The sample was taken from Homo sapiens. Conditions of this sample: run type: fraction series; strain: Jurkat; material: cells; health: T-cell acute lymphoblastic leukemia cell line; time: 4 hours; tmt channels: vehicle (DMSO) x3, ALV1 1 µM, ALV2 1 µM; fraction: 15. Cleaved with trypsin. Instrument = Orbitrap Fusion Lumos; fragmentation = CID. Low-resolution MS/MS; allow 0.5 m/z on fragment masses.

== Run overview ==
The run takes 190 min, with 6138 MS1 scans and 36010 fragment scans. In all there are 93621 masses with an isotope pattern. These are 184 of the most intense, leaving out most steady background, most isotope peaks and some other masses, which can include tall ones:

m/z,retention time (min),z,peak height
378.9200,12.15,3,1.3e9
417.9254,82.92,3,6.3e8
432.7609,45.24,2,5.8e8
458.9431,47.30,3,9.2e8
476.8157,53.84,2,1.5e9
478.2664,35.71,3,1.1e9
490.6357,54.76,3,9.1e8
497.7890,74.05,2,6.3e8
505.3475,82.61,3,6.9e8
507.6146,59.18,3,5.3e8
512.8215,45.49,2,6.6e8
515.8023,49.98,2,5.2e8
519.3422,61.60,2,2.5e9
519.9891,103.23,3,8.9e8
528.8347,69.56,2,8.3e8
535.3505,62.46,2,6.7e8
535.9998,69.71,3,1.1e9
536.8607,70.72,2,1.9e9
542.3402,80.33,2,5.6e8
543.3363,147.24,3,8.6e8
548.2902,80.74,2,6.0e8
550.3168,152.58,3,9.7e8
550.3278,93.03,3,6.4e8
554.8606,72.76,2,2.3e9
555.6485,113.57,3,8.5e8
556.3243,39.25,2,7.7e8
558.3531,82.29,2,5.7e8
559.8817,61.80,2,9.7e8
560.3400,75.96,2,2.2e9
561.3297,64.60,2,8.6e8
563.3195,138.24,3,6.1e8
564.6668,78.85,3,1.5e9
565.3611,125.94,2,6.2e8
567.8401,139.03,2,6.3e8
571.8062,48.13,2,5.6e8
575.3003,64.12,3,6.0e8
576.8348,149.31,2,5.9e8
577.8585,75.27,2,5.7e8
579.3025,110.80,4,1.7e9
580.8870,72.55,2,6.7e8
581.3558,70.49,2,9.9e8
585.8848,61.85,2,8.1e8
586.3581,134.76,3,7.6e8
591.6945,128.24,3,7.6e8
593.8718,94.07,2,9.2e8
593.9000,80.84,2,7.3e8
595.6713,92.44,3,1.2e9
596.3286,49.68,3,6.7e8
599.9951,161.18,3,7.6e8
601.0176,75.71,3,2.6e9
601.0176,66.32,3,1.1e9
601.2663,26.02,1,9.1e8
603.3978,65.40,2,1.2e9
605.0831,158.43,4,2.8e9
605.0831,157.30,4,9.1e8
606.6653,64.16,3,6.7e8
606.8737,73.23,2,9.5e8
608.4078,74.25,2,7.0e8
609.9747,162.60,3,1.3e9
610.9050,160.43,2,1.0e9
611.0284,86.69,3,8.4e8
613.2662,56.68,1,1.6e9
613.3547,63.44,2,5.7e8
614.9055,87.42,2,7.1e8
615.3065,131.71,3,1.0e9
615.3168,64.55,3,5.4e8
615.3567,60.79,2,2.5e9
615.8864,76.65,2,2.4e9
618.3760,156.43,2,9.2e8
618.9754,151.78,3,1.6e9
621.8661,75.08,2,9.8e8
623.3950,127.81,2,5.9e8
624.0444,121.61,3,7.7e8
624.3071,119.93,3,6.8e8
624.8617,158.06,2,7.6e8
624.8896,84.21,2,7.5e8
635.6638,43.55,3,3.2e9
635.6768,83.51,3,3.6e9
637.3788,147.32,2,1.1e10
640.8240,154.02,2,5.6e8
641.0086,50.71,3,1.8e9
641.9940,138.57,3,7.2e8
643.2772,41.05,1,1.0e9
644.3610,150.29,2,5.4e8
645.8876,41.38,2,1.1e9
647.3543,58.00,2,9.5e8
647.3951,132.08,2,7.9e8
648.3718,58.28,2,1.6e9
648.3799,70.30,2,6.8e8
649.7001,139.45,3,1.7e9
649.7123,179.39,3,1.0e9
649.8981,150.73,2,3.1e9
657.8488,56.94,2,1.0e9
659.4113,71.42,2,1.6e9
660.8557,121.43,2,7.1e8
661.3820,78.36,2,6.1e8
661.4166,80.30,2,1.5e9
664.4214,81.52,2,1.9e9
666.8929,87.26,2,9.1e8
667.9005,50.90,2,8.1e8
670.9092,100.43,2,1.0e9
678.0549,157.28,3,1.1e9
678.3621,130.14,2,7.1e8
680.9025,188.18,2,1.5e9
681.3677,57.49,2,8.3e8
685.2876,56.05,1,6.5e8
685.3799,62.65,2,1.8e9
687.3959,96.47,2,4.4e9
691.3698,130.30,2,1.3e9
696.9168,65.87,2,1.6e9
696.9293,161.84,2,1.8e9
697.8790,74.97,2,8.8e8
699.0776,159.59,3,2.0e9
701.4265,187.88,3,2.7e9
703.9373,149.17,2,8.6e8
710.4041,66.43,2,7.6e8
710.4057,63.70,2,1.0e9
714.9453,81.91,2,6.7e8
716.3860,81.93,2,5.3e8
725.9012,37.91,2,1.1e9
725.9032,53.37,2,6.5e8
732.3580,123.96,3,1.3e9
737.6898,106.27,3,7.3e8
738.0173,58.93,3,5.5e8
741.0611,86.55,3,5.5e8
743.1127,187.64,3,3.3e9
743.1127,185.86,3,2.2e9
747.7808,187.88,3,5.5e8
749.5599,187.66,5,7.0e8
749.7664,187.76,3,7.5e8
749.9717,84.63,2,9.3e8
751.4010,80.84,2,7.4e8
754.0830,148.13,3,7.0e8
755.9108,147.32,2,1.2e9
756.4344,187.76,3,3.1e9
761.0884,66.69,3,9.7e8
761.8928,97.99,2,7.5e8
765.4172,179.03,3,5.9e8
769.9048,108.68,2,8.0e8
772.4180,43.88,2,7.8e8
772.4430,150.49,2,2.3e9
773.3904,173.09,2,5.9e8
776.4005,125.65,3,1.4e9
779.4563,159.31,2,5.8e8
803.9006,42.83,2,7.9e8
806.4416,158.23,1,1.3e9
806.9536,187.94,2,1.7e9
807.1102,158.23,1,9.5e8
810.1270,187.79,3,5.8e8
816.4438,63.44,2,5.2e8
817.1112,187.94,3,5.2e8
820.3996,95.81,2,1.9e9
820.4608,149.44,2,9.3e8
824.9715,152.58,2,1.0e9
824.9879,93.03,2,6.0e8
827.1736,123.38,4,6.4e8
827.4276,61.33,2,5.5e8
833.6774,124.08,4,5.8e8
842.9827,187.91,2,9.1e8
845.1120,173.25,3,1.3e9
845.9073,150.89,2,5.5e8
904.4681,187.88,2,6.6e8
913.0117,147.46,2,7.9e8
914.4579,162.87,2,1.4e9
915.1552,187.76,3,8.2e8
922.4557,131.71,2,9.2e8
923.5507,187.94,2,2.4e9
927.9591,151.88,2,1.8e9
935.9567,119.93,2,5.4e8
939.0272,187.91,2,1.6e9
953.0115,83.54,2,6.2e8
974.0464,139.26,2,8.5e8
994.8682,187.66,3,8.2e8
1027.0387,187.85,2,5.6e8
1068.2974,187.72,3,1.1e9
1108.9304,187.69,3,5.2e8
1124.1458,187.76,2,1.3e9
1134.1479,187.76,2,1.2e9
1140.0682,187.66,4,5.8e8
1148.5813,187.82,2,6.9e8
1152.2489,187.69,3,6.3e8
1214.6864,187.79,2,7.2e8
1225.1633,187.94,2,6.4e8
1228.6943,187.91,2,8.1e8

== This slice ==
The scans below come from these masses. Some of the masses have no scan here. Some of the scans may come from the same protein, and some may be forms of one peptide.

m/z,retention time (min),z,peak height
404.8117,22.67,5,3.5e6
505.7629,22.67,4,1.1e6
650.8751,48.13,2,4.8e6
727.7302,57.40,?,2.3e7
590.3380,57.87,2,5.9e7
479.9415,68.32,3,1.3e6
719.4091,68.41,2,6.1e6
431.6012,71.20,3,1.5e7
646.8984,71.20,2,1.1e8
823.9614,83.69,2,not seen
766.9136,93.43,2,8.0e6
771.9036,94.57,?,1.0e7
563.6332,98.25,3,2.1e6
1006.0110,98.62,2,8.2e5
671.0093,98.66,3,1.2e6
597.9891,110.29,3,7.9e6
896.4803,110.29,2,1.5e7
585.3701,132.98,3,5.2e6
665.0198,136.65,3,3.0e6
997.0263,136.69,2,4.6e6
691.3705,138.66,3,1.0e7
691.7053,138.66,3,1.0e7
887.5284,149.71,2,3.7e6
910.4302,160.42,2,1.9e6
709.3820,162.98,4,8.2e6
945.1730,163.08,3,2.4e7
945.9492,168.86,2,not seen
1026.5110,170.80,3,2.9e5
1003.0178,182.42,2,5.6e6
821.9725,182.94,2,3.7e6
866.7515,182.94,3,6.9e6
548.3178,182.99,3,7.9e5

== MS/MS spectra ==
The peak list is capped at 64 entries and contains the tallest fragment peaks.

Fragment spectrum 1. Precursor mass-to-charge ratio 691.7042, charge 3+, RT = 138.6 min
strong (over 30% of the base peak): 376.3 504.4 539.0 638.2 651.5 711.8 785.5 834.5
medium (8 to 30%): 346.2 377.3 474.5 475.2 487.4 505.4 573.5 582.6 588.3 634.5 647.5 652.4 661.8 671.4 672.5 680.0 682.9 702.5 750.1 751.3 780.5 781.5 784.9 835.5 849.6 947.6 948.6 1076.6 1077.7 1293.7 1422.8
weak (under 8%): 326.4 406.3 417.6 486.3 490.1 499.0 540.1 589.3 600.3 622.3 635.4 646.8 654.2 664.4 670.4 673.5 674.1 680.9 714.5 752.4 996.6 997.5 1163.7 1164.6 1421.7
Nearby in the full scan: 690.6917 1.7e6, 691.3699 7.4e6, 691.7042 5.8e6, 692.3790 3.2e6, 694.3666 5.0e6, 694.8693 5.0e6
Interpreted peaks: 376.3 y_1; 504.4 y_2; 651.5 y_3; 326.4 y_3++; 780.5 y_4; 996.6 y_6; 499.0 y_6++; 600.3 b_3; 671.4 b_4; 834.5 b_5; 947.6 b_6; 474.5 b_6++; 1076.6 b_7; 539.0 b_7++; 1163.7 b_8; 582.6 b_8++; 646.8 b_9++; 1421.7 b_10; 711.8 b_10++; 486.3 y_2-H2O; 634.5 y_3-NH3; 573.5 b_8-H2O++; 702.5 b_10-H2O++; 487.4 b_2 or y_2-NH3; 377.3 y_1 iso1; 505.4 y_2 iso1; 652.4 y_3 iso1; 672.5 b_4 iso1
Candidate: (tmt)-EQLAYLESEEFQK(tmt) picked at isotope +1 (prob. 99%)
From: Protein MCM10 homolog (MCM10, Q7L590)

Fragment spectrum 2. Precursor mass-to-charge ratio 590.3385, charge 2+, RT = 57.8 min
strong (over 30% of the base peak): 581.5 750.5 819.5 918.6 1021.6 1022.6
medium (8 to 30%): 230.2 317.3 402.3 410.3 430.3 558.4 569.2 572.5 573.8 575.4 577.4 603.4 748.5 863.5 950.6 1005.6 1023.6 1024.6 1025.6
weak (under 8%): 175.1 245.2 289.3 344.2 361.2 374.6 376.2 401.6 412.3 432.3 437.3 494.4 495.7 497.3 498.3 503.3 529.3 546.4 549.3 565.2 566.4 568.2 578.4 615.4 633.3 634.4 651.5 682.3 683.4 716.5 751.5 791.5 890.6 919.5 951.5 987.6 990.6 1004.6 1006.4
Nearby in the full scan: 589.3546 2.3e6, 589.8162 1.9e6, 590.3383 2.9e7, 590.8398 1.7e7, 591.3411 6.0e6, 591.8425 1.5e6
Interpreted peaks: 175.1 y_1; 361.2 y_3; 546.4 y_5; 603.4 y_6; 750.5 y_7; 863.5 y_8; 317.3 b_1; 430.3 b_2; 577.4 b_3; 634.4 b_4; 748.5 b_5; 819.5 b_6; 918.6 b_7; 1005.6 b_8; 245.2 y_2-NH3; 344.2 y_3-NH3; 529.3 y_5-NH3; 412.3 b_2-H2O; 987.6 b_8-H2O; 289.3 a_1; 402.3 a_2; 791.5 a_6; 890.6 a_7; 581.5 precursor-H2O++; 578.4 b_3 iso1; 751.5 y_7 iso1; 919.5 b_7 iso1; 1006.4 b_8 iso1
Candidate: (tmt)-SIFGNAVSR (prob. 99%)
From: DNA mismatch repair protein Mlh1 (MLH1, P40692)

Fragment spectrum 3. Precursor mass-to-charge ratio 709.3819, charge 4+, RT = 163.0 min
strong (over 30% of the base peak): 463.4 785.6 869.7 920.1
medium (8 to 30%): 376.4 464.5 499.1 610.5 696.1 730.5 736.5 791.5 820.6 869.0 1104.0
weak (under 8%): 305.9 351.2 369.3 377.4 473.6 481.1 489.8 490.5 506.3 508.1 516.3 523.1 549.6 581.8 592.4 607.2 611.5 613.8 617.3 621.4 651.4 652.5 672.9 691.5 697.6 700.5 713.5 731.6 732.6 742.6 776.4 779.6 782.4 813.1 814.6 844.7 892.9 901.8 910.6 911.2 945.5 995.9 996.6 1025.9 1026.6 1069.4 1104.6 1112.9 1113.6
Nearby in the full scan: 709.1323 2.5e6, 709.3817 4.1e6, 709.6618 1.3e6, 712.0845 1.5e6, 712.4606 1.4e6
Interpreted peaks: 376.4 y_1; 463.4 y_2; 610.5 y_3; 697.6 y_4; 996.6 y_7; 499.1 y_7++; 506.3 b_2; 844.7 b_6; 869.0 b_14++; 592.4 y_3-H2O; 713.5 b_5-H2O; 1104.0 b_19-H2O++; 377.4 y_1 iso1; 464.5 y_2 iso1; 611.5 y_3 iso1
Candidate: (tmt)-YLPGAITSPDEHILTPDSSFSK(tmt) picked at isotope +1 (prob. 99%)
From: Microtubule-associated protein 1A (MAP1A, P78559)

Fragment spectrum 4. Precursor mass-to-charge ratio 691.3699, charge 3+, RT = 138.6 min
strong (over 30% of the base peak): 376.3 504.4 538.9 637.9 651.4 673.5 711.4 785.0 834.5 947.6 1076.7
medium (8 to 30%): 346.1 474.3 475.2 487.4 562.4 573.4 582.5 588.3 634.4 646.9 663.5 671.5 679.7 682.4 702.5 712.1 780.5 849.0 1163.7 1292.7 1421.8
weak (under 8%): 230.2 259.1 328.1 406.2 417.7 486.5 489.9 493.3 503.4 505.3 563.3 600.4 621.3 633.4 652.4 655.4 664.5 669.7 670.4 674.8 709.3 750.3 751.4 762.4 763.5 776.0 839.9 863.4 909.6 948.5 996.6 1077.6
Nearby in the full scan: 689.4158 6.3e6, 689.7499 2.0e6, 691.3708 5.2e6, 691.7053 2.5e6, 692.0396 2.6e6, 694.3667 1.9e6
Interpreted peaks: 376.3 y_1; 504.4 y_2; 651.4 y_3; 780.5 y_4; 909.6 y_5; 996.6 y_6; 487.4 b_2; 600.4 b_3; 671.5 b_4; 834.5 b_5; 947.6 b_6; 474.3 b_6++; 1076.7 b_7; 538.9 b_7++; 1163.7 b_8; 1292.7 b_9; 646.9 b_9++; 1421.8 b_10; 711.4 b_10++; 785.0 b_11++; 486.5 y_2-H2O; 633.4 y_3-H2O; 634.4 y_3-NH3; 762.4 y_4-H2O; 763.5 y_4-NH3; 489.9 y_6-H2O++; 573.4 b_8-H2O++; 637.9 b_9-H2O++; 702.5 b_10-H2O++; 776.0 b_11-H2O++; 839.9 b_12-H2O++; 582.5 b_3-H2O or b_8++; 505.3 y_2 iso1; 652.4 y_3 iso1; 948.5 b_6 iso1; 1077.6 b_7 iso1
Candidate: (tmt)-EQLAYLESEEFQK(tmt) (prob. 99%)
From: Protein MCM10 homolog (MCM10, Q7L590)

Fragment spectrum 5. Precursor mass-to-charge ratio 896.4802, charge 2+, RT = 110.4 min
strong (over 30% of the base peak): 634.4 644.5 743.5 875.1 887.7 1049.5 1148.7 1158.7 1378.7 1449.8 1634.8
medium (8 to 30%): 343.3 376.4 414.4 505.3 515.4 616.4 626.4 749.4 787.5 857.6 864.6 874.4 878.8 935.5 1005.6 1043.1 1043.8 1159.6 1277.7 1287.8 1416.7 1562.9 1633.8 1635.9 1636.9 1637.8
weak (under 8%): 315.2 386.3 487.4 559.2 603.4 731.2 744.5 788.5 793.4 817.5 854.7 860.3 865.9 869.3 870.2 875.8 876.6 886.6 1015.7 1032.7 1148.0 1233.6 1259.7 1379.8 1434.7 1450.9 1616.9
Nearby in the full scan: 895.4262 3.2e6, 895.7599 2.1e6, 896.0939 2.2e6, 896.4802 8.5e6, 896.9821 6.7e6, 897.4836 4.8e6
Interpreted peaks: 376.4 y_1; 505.3 y_2; 634.4 y_3; 749.4 y_4; 935.5 y_5; 1049.5 y_6; 1148.7 y_7; 1277.7 y_8; 1378.7 y_9; 1449.8 y_10; 343.3 b_1; 414.4 b_2; 515.4 b_3; 644.5 b_4; 743.5 b_5; 857.6 b_6; 1043.8 b_7; 1158.7 b_8; 1287.8 b_9; 1416.7 b_10; 1032.7 y_6-NH3; 626.4 b_4-H2O; 315.2 a_1; 386.3 a_2; 1015.7 a_7; 616.4 y_3-H2O or a_4; 887.7 precursor-H2O++; 744.5 b_5 iso1; 1159.6 b_8 iso1; 1379.8 y_9 iso1; 1450.9 y_10 iso1
Candidate: (tmt)-LATEVNWDEEK(tmt) (prob. 99%)
From: DNA mismatch repair protein Mlh1 (MLH1, P40692)

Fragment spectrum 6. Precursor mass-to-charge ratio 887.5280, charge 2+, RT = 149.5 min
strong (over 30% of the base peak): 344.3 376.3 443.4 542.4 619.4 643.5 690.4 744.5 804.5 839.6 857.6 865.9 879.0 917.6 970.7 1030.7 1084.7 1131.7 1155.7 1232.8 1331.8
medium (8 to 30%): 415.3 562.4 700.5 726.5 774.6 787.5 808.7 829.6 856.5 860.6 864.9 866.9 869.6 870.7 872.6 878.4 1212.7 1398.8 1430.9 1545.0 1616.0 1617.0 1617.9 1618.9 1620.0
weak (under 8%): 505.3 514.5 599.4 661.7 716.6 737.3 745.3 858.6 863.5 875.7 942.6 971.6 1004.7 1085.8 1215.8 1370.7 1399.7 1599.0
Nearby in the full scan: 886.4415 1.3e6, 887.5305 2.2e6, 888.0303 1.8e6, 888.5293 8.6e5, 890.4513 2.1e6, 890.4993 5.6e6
Interpreted peaks: 376.3 y_1; 505.3 y_2; 562.4 y_3; 619.4 y_4; 690.4 y_5; 804.5 y_6; 917.6 y_7; 1030.7 y_8; 1131.7 y_9; 1232.8 y_10; 1331.8 y_11; 1430.9 y_12; 344.3 b_1; 443.4 b_2; 542.4 b_3; 643.5 b_4; 744.5 b_5; 857.6 b_6; 970.7 b_7; 1084.7 b_8; 1155.7 b_9; 1212.7 b_10; 1398.8 b_12; 787.5 y_6-NH3; 1215.8 y_10-NH3; 726.5 b_5-H2O; 839.6 b_6-H2O; 415.3 a_2; 514.5 a_3; 716.6 a_5; 829.6 a_6; 942.6 a_7; 878.4 precursor-H2O++; 745.3 b_5 iso1; 858.6 b_6 iso1; 971.6 b_7 iso1; 1085.8 b_8 iso1; 1399.7 b_12 iso1
Candidate: (tmt)-NVVTTLLNAGGEK(tmt) (prob. 99%)
From: BRCA2-interacting transcriptional repressor EMSY (EMSY, Q7Z589)

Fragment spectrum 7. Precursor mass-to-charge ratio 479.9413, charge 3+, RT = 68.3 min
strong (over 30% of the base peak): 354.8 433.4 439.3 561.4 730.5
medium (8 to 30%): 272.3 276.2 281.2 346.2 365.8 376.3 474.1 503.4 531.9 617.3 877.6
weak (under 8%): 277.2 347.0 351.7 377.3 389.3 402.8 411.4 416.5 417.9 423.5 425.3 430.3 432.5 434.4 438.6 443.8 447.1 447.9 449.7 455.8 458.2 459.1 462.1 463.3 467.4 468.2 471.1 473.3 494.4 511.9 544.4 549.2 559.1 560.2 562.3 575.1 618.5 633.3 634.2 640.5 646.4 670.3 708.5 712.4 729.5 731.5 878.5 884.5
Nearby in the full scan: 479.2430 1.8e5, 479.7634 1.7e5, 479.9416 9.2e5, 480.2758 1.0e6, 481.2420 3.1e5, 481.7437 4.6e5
Interpreted peaks: 376.3 y_1; 433.4 y_2; 561.4 y_3; 708.5 y_4; 354.8 y_4++; 503.4 b_3; 617.3 b_5; 730.5 b_6; 365.8 b_6++; 877.6 b_7; 439.3 b_7++; 531.9 b_9++; 544.4 y_3-NH3; 430.3 b_7-H2O++; 494.4 b_8-H2O++; 474.1 precursor-H2O+++; 377.3 y_1 iso1; 434.4 y_2 iso1; 562.3 y_3 iso1; 618.5 b_5 iso1; 731.5 b_6 iso1; 878.5 b_7 iso1
Candidate: (tmt)-N(deam)GTGGLFQGK(tmt) (prob. 98%)
From: Targeting protein for Xklp2 (TPX2, Q9ULW0)

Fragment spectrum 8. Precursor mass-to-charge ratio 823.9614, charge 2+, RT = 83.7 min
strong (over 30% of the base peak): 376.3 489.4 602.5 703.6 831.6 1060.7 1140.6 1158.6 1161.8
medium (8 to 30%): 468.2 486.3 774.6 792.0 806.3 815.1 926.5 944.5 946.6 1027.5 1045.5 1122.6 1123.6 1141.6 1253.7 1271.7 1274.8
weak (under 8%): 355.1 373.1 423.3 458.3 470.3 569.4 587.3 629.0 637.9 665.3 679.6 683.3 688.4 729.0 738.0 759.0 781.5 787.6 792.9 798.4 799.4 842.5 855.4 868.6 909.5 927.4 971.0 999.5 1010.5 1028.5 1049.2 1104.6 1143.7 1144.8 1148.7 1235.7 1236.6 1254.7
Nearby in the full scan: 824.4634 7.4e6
Interpreted peaks: 376.3 y_1; 489.4 y_2; 602.5 y_3; 703.6 y_4; 774.6 y_5; 831.6 y_6; 946.6 y_7; 1060.7 y_8; 1161.8 y_9; 1274.8 y_10; 637.9 y_10++; 688.4 y_11++; 738.0 y_12++; 373.1 b_4; 486.3 b_5; 587.3 b_6; 944.5 b_10; 1045.5 b_11; 1158.6 b_12; 1271.7 b_13; 1143.7 y_9-H2O; 468.2 b_5-H2O; 569.4 b_6-H2O; 683.3 b_7-H2O; 798.4 b_8-H2O; 855.4 b_9-H2O; 926.5 b_10-H2O; 1027.5 b_11-H2O; 1140.6 b_12-H2O; 1253.7 b_13-H2O; 458.3 a_5; 815.1 precursor-H2O++
Candidate: GDVTITNDGATILK(tmt) (prob. 99%)
From: T-complex protein 1 subunit alpha (TCP1, P17987) (or a close relative)

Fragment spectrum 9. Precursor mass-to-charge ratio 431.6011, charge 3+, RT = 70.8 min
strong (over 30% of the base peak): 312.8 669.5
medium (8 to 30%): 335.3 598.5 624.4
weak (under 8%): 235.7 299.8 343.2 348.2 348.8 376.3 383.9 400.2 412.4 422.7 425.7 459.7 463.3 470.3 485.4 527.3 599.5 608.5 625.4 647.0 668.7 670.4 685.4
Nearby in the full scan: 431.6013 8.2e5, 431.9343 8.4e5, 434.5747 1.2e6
Interpreted peaks: 470.3 y_4; 235.7 y_4++; 527.3 y_5; 624.4 y_6; 312.8 y_6++; 348.2 y_7++; 485.4 b_3; 598.5 b_4; 669.5 b_5; 335.3 b_5++; 383.9 b_6++; 412.4 b_7++; 599.5 b_4 iso1; 625.4 y_6 iso1; 670.4 b_5 iso1
Candidate: (tmt)-ALALAPGPPTR (prob. 99%)
From: Microtubule-associated protein 1A (MAP1A, P78559)

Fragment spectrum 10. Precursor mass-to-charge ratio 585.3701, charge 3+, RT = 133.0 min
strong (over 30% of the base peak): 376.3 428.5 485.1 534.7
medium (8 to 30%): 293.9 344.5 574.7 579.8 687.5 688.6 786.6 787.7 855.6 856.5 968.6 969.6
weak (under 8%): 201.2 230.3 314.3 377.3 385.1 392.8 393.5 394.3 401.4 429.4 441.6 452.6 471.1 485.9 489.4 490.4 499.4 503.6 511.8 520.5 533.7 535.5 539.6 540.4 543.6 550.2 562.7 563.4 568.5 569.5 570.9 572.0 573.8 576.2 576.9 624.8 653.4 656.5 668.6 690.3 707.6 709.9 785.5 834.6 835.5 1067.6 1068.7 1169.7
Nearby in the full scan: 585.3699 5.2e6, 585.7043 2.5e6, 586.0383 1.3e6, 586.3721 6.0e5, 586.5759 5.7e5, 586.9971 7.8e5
Interpreted peaks: 376.3 y_1; 489.4 y_2; 293.9 y_3++; 687.5 y_4; 344.5 y_4++; 786.6 y_5; 656.5 b_4; 855.6 b_6; 428.5 b_6++; 968.6 b_7; 485.1 b_7++; 1067.6 b_8; 534.7 b_8++; 568.5 y_3-H2O; 579.8 precursor-H2O+++; 377.3 y_1 iso1; 490.4 y_2 iso1
Candidate: (tmt)-ANLQQAIVTPLK(tmt) (prob. 99%)
From: Targeting protein for Xklp2 (TPX2, Q9ULW0)

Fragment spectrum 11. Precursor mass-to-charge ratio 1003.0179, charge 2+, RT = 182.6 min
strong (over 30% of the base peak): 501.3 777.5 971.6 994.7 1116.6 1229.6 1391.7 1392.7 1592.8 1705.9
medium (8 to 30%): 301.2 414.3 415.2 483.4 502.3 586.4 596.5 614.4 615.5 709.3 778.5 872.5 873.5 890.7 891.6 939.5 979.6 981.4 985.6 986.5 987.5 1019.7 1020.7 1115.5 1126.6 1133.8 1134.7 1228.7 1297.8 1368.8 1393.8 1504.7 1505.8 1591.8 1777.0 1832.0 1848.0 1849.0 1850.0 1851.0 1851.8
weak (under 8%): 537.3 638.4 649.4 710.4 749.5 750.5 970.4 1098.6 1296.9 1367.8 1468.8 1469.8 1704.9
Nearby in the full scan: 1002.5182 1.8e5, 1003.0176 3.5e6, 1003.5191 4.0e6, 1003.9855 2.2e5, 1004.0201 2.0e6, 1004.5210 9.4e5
Interpreted peaks: 537.3 y_5; 638.4 y_6; 709.3 y_7; 872.5 y_8; 986.5 y_9; 1115.5 y_10; 1228.7 y_11; 1391.7 y_12; 1504.7 y_13; 1591.8 y_14; 1704.9 y_15; 414.3 b_2; 501.3 b_3; 614.4 b_4; 777.5 b_5; 890.7 b_6; 1019.7 b_7; 1133.8 b_8; 1296.9 b_9; 1367.8 b_10; 1468.8 b_11; 1098.6 y_10-NH3; 483.4 b_3-H2O; 596.5 b_4-H2O; 1116.6 b_8-NH3; 586.4 a_4; 749.5 a_5; 301.2 b_1 or y_3-H2O; 415.2 b_2 iso1; 502.3 b_3 iso1; 615.5 b_4 iso1; 1469.8 b_11 iso1
Candidate: (tmt)-ALSIYLENYATSMGSR (prob. 99%)
From: T-complex protein 1 subunit alpha (TCP1, P17987)

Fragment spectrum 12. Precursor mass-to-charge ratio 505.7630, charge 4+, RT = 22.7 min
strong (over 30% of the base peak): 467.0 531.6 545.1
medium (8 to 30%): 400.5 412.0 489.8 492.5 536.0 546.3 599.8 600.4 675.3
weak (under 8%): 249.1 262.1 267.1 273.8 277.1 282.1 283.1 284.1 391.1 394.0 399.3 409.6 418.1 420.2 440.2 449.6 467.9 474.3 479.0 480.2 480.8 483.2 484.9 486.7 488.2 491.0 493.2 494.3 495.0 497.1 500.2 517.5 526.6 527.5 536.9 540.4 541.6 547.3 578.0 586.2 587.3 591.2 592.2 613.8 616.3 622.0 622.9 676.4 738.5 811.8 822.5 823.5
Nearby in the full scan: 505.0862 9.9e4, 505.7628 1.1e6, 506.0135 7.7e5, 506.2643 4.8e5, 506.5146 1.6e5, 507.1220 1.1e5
Interpreted peaks: 262.1 y_2; 399.3 y_3; 675.3 y_5; 822.5 y_6; 412.0 y_6++; 545.1 y_8++; 467.0 b_4++; 531.6 b_5++; 599.8 b_6++; 492.5 b_8+++; 400.5 b_6+++ or b_3-H2O++
Candidate: (tmt)-K(tmt)TEDEHFEFHSR (prob. 99%)
From: Targeting protein for Xklp2 (TPX2, Q9ULW0)

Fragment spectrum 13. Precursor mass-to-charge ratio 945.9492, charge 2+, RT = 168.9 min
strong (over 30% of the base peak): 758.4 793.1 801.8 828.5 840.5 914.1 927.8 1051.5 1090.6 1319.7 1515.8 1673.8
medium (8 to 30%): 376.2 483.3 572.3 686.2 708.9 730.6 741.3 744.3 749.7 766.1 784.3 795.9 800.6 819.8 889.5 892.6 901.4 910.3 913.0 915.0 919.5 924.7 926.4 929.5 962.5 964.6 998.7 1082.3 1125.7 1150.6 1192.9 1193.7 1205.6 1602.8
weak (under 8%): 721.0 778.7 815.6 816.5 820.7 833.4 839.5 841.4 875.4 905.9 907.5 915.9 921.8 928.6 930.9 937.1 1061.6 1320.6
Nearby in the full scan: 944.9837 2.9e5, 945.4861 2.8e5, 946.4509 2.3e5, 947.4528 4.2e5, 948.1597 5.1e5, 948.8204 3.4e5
Interpreted peaks: 376.2 y_4; 572.3 y_6; 964.6 y_9; 1051.5 y_10; 1150.6 y_11; 741.3 b_4; 840.5 b_5; 1090.6 b_7; 1205.6 b_8; 1319.7 b_9; 1515.8 b_11; 1602.8 b_12; 1673.8 b_13; 937.1 precursor-H2O++; 841.4 b_5 iso1; 1320.6 b_9 iso1
Candidate: (tmt)-C(cam)FGFVSYDNPVSAQA (prob. 99%)
From: CUGBP Elav-like family member 1 (CELF1, Q92879) (or a close relative)

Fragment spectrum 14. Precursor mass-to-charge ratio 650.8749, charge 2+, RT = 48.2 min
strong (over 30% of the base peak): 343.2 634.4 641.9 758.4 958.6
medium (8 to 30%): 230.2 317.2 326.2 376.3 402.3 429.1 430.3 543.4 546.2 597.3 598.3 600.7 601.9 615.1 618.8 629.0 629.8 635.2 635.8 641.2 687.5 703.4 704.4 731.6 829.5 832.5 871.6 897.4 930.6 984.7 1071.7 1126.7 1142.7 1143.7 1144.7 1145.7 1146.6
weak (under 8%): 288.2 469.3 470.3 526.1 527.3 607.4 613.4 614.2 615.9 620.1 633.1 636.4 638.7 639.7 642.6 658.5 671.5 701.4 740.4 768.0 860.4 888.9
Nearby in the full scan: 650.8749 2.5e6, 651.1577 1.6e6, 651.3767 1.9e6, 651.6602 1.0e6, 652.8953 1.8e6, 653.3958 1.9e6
Interpreted peaks: 343.2 y_3; 614.2 y_6; 701.4 y_7; 758.4 y_8; 871.6 y_9; 984.7 y_10; 317.2 b_1; 430.3 b_2; 687.5 b_5; 829.5 b_7; 958.6 b_8; 1126.7 b_10; 326.2 y_3-NH3; 597.3 y_6-NH3; 402.3 a_2; 930.6 a_8; 543.4 b_3 or y_5; 641.9 precursor-H2O++
Candidate: (tmt)-SLLGSAAEPAR (prob. 99%)
From: Tetratricopeptide repeat protein 14 (TTC14, Q96N46)

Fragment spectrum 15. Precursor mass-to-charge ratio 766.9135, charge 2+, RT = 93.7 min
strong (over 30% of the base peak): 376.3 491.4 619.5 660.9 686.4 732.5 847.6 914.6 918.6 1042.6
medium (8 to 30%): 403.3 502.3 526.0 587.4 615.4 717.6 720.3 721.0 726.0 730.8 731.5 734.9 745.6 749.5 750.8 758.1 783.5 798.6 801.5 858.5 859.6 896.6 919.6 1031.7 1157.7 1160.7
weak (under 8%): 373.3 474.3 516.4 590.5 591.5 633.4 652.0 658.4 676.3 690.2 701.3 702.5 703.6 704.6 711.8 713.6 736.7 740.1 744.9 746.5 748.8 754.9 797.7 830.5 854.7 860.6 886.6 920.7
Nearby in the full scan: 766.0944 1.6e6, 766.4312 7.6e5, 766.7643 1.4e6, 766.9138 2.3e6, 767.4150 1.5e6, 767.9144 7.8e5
Interpreted peaks: 376.3 y_1; 491.4 y_2; 619.5 y_3; 732.5 y_4; 847.6 y_5; 918.6 y_6; 1031.7 y_7; 516.4 y_7++; 1160.7 y_8; 660.9 y_9++; 717.6 y_10++; 373.3 b_3; 502.3 b_4; 615.4 b_5; 686.4 b_6; 801.5 b_7; 914.6 b_8; 1042.6 b_9; 1157.7 b_10; 830.5 y_5-NH3; 783.5 b_7-H2O; 896.6 b_8-H2O; 587.4 a_5; 658.4 a_6; 886.6 a_8; 758.1 precursor-H2O++; 919.6 y_6 iso1
Candidate: VLC(cam)ELADLQDK(tmt) (prob. 99%)
From: T-complex protein 1 subunit alpha (TCP1, P17987)

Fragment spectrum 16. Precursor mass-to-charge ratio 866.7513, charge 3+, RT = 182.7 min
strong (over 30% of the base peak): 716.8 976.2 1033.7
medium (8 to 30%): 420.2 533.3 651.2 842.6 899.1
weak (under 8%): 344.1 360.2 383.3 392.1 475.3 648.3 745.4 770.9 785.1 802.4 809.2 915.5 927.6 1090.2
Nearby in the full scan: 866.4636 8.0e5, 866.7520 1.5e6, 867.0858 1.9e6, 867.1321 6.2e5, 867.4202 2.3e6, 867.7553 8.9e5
Interpreted peaks: 785.1 y_15++; 842.6 y_16++; 899.1 y_17++; 927.6 y_18++; 976.2 y_19++; 651.2 y_19+++; 1033.7 y_20++; 1090.2 y_21++; 809.2 y_23+++; 420.2 b_3; 533.3 b_4; 648.3 b_5; 745.4 b_6; 802.4 b_7; 915.5 b_8
Candidate: (ac)-MDMLDPGLDPAASATAAAAASHDK(tmt) (prob. 90%)
From: Upstream stimulatory factor 2 (USF2, Q15853)

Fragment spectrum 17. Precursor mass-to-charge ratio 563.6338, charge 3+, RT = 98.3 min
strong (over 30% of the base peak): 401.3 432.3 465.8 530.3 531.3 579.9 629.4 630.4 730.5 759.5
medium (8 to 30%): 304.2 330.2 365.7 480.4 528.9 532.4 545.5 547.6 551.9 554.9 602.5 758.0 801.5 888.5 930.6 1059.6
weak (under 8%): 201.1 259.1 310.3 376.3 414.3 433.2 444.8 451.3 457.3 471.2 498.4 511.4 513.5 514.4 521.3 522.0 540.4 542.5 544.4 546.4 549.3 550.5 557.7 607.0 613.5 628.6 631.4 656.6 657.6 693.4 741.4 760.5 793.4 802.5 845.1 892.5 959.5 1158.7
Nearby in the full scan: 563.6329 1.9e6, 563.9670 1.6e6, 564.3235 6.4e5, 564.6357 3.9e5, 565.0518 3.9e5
Interpreted peaks: 304.2 y_2; 432.3 y_3; 531.3 y_4; 630.4 y_5; 759.5 y_6; 888.5 y_7; 444.8 y_7++; 959.5 y_8; 480.4 y_8++; 544.4 y_9++; 545.5 b_3; 602.5 b_4; 730.5 b_5; 365.7 b_5++; 801.5 b_6; 401.3 b_6++; 930.6 b_7; 465.8 b_7++; 1059.6 b_8; 530.3 b_8++; 1158.7 b_9; 579.9 b_9++; 693.4 b_11++; 758.0 b_12++; 741.4 y_6-H2O; 629.4 y_11++ or b_10++; 433.2 y_3 iso1; 532.4 y_4 iso1; 546.4 b_3 iso1; 631.4 y_5 iso1; 760.5 y_6 iso1; 802.5 b_6 iso1
Candidate: (tmt)-AMLGQAEEVVQER (prob. 99%)
From: T-complex protein 1 subunit alpha (TCP1, P17987)

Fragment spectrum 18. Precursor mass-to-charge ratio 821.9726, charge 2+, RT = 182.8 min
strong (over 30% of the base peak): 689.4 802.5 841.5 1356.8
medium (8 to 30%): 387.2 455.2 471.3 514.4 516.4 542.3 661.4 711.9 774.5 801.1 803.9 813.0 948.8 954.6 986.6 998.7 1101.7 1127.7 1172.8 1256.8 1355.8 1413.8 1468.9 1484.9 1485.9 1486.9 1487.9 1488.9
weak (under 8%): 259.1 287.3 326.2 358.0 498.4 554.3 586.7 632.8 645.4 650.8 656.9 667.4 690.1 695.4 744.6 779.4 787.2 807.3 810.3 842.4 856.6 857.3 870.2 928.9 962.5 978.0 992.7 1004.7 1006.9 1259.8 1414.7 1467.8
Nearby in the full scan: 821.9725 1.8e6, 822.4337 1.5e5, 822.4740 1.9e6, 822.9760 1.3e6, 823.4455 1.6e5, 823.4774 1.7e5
Interpreted peaks: 387.2 y_3; 516.4 y_4; 645.4 y_5; 744.6 y_6; 841.5 y_7; 954.6 y_8; 1101.7 y_9; 1172.8 y_10; 1259.8 y_11; 1356.8 y_12; 287.3 b_1; 471.3 b_3; 542.3 b_4; 689.4 b_5; 802.5 b_6; 998.7 b_8; 1127.7 b_9; 1256.8 b_10; 1355.8 b_11; 1468.9 b_12; 498.4 y_4-H2O; 259.1 a_1; 514.4 a_4; 661.4 a_5; 774.5 a_6; 813.0 precursor-H2O++; 842.4 y_7 iso1
Candidate: (tmt)-GPSAFIPVEEVLR (prob. 99%)
From: Sestrin-2 (SESN2, P58004)

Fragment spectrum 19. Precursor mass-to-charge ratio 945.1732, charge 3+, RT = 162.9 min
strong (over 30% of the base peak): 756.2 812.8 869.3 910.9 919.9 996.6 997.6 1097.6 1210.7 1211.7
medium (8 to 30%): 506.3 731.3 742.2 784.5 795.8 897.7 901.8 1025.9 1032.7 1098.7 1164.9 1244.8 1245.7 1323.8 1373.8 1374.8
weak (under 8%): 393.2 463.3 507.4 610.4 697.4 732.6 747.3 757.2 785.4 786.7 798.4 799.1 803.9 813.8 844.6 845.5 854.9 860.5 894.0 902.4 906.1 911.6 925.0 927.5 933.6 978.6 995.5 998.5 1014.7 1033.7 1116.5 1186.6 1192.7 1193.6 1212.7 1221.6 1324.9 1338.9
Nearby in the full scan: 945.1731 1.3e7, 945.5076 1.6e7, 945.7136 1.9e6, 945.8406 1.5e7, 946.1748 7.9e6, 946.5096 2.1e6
Interpreted peaks: 463.3 y_2; 610.4 y_3; 697.4 y_4; 784.5 y_5; 996.6 y_7; 1097.6 y_8; 1210.7 y_9; 1323.8 y_10; 731.3 y_11++; 795.8 y_12++; 901.8 y_14++; 995.5 y_16++; 1164.9 y_20++; 393.2 b_1; 506.3 b_2; 844.6 b_6; 1032.7 b_8; 1244.8 b_10; 1373.8 b_11; 756.2 b_12++; 812.8 b_13++; 869.3 b_14++; 919.9 b_15++; 1025.9 b_17++; 978.6 y_7-H2O; 1192.7 y_9-H2O; 1014.7 b_8-H2O; 507.4 b_2 iso1; 785.4 y_5 iso1; 845.5 b_6 iso1; 997.6 y_7 iso1; 1033.7 b_8 iso1; 1098.7 y_8 iso1; 1193.6 y_9-H2O iso1; 1211.7 y_9 iso1; 1245.7 b_10 iso1; 1324.9 y_10 iso1; 1374.8 b_11 iso1
Candidate: (tmt)-YLPGAITSPDEHILTPDSSFSK(tmt) (prob. 99%)
From: Microtubule-associated protein 1A (MAP1A, P78559)

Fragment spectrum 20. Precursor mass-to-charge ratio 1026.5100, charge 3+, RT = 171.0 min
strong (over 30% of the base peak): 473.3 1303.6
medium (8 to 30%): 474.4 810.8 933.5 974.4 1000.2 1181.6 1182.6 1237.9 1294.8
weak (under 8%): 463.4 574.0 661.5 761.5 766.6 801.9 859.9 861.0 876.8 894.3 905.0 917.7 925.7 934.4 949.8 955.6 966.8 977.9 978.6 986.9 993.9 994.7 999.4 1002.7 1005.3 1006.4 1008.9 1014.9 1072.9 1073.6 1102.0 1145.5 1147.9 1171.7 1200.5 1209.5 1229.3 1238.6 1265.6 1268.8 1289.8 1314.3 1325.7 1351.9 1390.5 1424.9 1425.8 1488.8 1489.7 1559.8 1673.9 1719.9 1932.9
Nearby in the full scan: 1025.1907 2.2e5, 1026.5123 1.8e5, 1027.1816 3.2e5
Interpreted peaks: 473.3 y_2; 661.5 y_4; 933.5 y_7; 955.6 b_6; 1181.6 b_8; 1268.8 b_9; 1325.7 b_10; 1488.8 b_11; 1559.8 b_12; 974.4 b_15++; 1237.9 b_21++; 1303.6 b_22++; 1351.9 b_23++; 474.4 y_2 iso1; 934.4 y_7 iso1; 1182.6 b_8 iso1; 1489.7 b_11 iso1
Candidate: (tmt)-SQM(ox)ESM(ox)LISGYALNC(cam)VVGSQGMPK(tmt) (prob. 90%)
From: T-complex protein 1 subunit alpha (TCP1, P17987)

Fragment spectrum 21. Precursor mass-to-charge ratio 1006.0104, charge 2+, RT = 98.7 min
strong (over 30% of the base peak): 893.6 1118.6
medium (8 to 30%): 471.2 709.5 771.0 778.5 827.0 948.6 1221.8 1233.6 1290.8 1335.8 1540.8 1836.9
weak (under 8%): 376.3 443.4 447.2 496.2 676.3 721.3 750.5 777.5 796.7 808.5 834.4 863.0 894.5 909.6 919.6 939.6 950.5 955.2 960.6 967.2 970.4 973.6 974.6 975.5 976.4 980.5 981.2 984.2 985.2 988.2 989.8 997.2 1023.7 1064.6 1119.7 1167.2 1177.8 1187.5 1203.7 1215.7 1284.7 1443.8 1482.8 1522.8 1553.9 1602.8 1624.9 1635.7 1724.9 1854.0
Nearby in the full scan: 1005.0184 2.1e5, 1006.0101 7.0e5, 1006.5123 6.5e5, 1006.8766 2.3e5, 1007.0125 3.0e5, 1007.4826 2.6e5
Interpreted peaks: 721.3 y_6; 834.4 y_7; 1118.6 y_10; 1233.6 y_11; 1443.8 y_13; 1540.8 y_14; 771.0 y_14++; 1724.9 y_16; 863.0 y_16++; 471.2 b_3; 778.5 b_6; 893.6 b_7; 950.5 b_8; 1064.6 b_9; 1177.8 b_10; 1290.8 b_11; 1624.9 b_14; 1836.9 b_16; 1215.7 y_11-H2O; 1522.8 y_14-H2O; 443.4 a_3; 750.5 a_6; 997.2 precursor-H2O++; 894.5 b_7 iso1; 1119.7 y_10 iso1
Candidate: (tmt)-GPSPPLN(deam)GNILSC(cam)SPDR (prob. 99%)
From: Microtubule-associated protein 1A (MAP1A, P78559)

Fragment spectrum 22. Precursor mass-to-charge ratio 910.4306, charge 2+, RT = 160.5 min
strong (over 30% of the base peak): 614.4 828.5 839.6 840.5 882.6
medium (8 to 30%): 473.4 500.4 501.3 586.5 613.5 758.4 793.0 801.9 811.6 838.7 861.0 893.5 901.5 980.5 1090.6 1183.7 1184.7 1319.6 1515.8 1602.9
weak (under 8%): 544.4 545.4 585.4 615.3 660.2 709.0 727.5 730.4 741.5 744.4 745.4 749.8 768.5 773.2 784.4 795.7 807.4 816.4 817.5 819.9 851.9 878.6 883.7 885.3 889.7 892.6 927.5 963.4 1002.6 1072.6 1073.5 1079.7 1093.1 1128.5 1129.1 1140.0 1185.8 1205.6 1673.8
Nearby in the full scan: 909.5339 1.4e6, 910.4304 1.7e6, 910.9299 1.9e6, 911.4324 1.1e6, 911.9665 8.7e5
Relative to scan 13, the neutral mass is about 71.04 Da lighter. Recurring here: scan 13's b_4, b_7, b_8, b_9, b_11, b_12 and b_13. Moved by the same mass: that scan's y_6 to 501.3 (y_5 here), y_9 to 893.5 (y_8 here), y_10 to 980.5 (y_9 here), y_11 to 1079.7 (y_10 here).
Interpreted peaks: 501.3 y_5; 730.4 y_7; 893.5 y_8; 980.5 y_9; 1079.7 y_10; 741.5 b_4; 927.5 b_6; 1090.6 b_7; 1205.6 b_8; 1319.6 b_9; 1515.8 b_11; 1602.9 b_12; 1673.8 b_13; 963.4 y_9-NH3; 1072.6 b_7-H2O; 901.5 precursor-H2O++
Candidate: (tmt)-C(cam)FGFVSYDNPVSAQ (prob. 99%)
From: CUGBP Elav-like family member 1 (CELF1, Q92879) (or a close relative)

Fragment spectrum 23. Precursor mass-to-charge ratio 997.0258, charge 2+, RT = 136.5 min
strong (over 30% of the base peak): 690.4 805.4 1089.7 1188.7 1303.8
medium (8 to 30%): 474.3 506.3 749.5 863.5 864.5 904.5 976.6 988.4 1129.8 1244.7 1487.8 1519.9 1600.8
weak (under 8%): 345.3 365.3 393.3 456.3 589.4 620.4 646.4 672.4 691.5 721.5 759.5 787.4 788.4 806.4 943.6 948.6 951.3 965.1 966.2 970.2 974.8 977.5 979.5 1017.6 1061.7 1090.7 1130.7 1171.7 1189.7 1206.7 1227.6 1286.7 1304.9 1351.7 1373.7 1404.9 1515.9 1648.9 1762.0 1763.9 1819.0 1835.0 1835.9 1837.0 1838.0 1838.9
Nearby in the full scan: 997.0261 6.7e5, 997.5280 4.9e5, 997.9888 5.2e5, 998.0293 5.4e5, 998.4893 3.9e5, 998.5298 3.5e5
Interpreted peaks: 345.3 y_3; 474.3 y_4; 589.4 y_5; 690.4 y_6; 805.4 y_7; 904.5 y_8; 1017.6 y_9; 1244.7 y_11; 1373.7 y_12; 1487.8 y_13; 1600.8 y_14; 393.3 b_1; 506.3 b_2; 620.4 b_3; 749.5 b_4; 863.5 b_5; 976.6 b_6; 1089.7 b_7; 1188.7 b_8; 1303.8 b_9; 1404.9 b_10; 1519.9 b_11; 1648.9 b_12; 1762.0 b_13; 1819.0 b_14; 456.3 y_4-H2O; 672.4 y_6-H2O; 787.4 y_7-H2O; 788.4 y_7-NH3; 1227.6 y_11-NH3; 1171.7 b_8-NH3; 1286.7 b_9-NH3; 365.3 a_1; 721.5 a_4; 948.6 a_6; 1061.7 a_7; 988.4 precursor-H2O++; 691.5 y_6 iso1; 806.4 y_7 iso1; 977.5 b_6 iso1; 1090.7 b_7 iso1; 1189.7 b_8 iso1; 1304.9 b_9 iso1
Candidate: (tmt)-YINENLIVN(deam)TDELGR (prob. 99%)
From: T-complex protein 1 subunit alpha (TCP1, P17987)

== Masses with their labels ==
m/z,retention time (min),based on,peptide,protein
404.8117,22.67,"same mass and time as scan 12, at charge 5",(tmt)-K(tmt)TEDEHFEFHSR,TPX2
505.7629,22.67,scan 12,(tmt)-K(tmt)TEDEHFEFHSR,TPX2
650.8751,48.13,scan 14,(tmt)-SLLGSAAEPAR,TTC14
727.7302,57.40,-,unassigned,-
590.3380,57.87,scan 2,(tmt)-SIFGNAVSR,MLH1
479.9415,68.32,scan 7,(tmt)-N(deam)GTGGLFQGK(tmt),TPX2
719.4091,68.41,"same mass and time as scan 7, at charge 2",(tmt)-N(deam)GTGGLFQGK(tmt),TPX2
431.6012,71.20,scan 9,(tmt)-ALALAPGPPTR,MAP1A
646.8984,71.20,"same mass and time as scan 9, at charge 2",(tmt)-ALALAPGPPTR,MAP1A
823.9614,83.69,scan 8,GDVTITNDGATILK(tmt),TCP1 (or a close relative)
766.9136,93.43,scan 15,VLC(cam)ELADLQDK(tmt),TCP1
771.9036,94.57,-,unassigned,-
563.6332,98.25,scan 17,(tmt)-AMLGQAEEVVQER,TCP1
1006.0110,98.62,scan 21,(tmt)-GPSPPLN(deam)GNILSC(cam)SPDR,MAP1A
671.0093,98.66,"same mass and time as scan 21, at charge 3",(tmt)-GPSPPLN(deam)GNILSC(cam)SPDR,MAP1A
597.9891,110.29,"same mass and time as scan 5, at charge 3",(tmt)-LATEVNWDEEK(tmt),MLH1
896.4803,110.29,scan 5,(tmt)-LATEVNWDEEK(tmt),MLH1
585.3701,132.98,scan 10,(tmt)-ANLQQAIVTPLK(tmt),TPX2
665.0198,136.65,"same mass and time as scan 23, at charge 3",(tmt)-YINENLIVN(deam)TDELGR,TCP1
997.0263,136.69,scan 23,(tmt)-YINENLIVN(deam)TDELGR,TCP1
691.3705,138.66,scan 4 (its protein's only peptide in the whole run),(tmt)-EQLAYLESEEFQK(tmt),MCM10 (rests on one peptide)
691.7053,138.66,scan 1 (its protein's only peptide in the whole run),(tmt)-EQLAYLESEEFQK(tmt) picked at isotope +1,MCM10 (rests on one peptide)
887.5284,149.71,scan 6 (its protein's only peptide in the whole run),(tmt)-NVVTTLLNAGGEK(tmt),EMSY (rests on one peptide)
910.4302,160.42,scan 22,(tmt)-C(cam)FGFVSYDNPVSAQ,CELF1 (or a close relative)
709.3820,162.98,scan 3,(tmt)-YLPGAITSPDEHILTPDSSFSK(tmt) picked at isotope +1,MAP1A
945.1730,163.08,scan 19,(tmt)-YLPGAITSPDEHILTPDSSFSK(tmt),MAP1A
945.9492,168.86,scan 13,(tmt)-C(cam)FGFVSYDNPVSAQA,CELF1 (or a close relative)
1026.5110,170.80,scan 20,(tmt)-SQM(ox)ESM(ox)LISGYALNC(cam)VVGSQGMPK(tmt),TCP1
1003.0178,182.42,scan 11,(tmt)-ALSIYLENYATSMGSR,TCP1
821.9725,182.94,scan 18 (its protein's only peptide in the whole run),(tmt)-GPSAFIPVEEVLR,SESN2 (rests on one peptide)
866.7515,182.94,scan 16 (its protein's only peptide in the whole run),(ac)-MDMLDPGLDPAASATAAAAASHDK(tmt),USF2 (rests on one peptide)
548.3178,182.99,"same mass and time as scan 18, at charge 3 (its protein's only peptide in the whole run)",(tmt)-GPSAFIPVEEVLR,SESN2 (rests on one peptide)

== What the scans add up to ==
- Scans 2 and 5: 2 peptides of DNA mismatch repair protein Mlh1 (MLH1, P40692). These scans cover residues 218-226 and 660-670 of its 756 residues.
- Scans 3, 9, 19 and 21: 3 peptides of Microtubule-associated protein 1A (MAP1A, P78559). These scans cover residues 1304-1325, 2072-2088 and 2201-2211 of its 2803 residues.
- Scans 7, 10 and 12: 3 peptides of Targeting protein for Xklp2 (TPX2, Q9ULW0). These scans cover residues 49-58, 64-75 and 449-460 of its 747 residues.
- Scans 8, 11, 15, 17, 20 and 23: 6 peptides of T-complex protein 1 subunit alpha (TCP1, P17987). These scans cover residues 50-63, 74-84, 131-145, 204-227, 343-355 and 418-433 of its 556 residues. 1 of the peptides could also come from a close relative.
- Scans 13 and 22: 2 peptides of CUGBP Elav-like family member 1 (CELF1, Q92879). These scans cover residues 443-457 of its 486 residues. Each could also come from a close relative.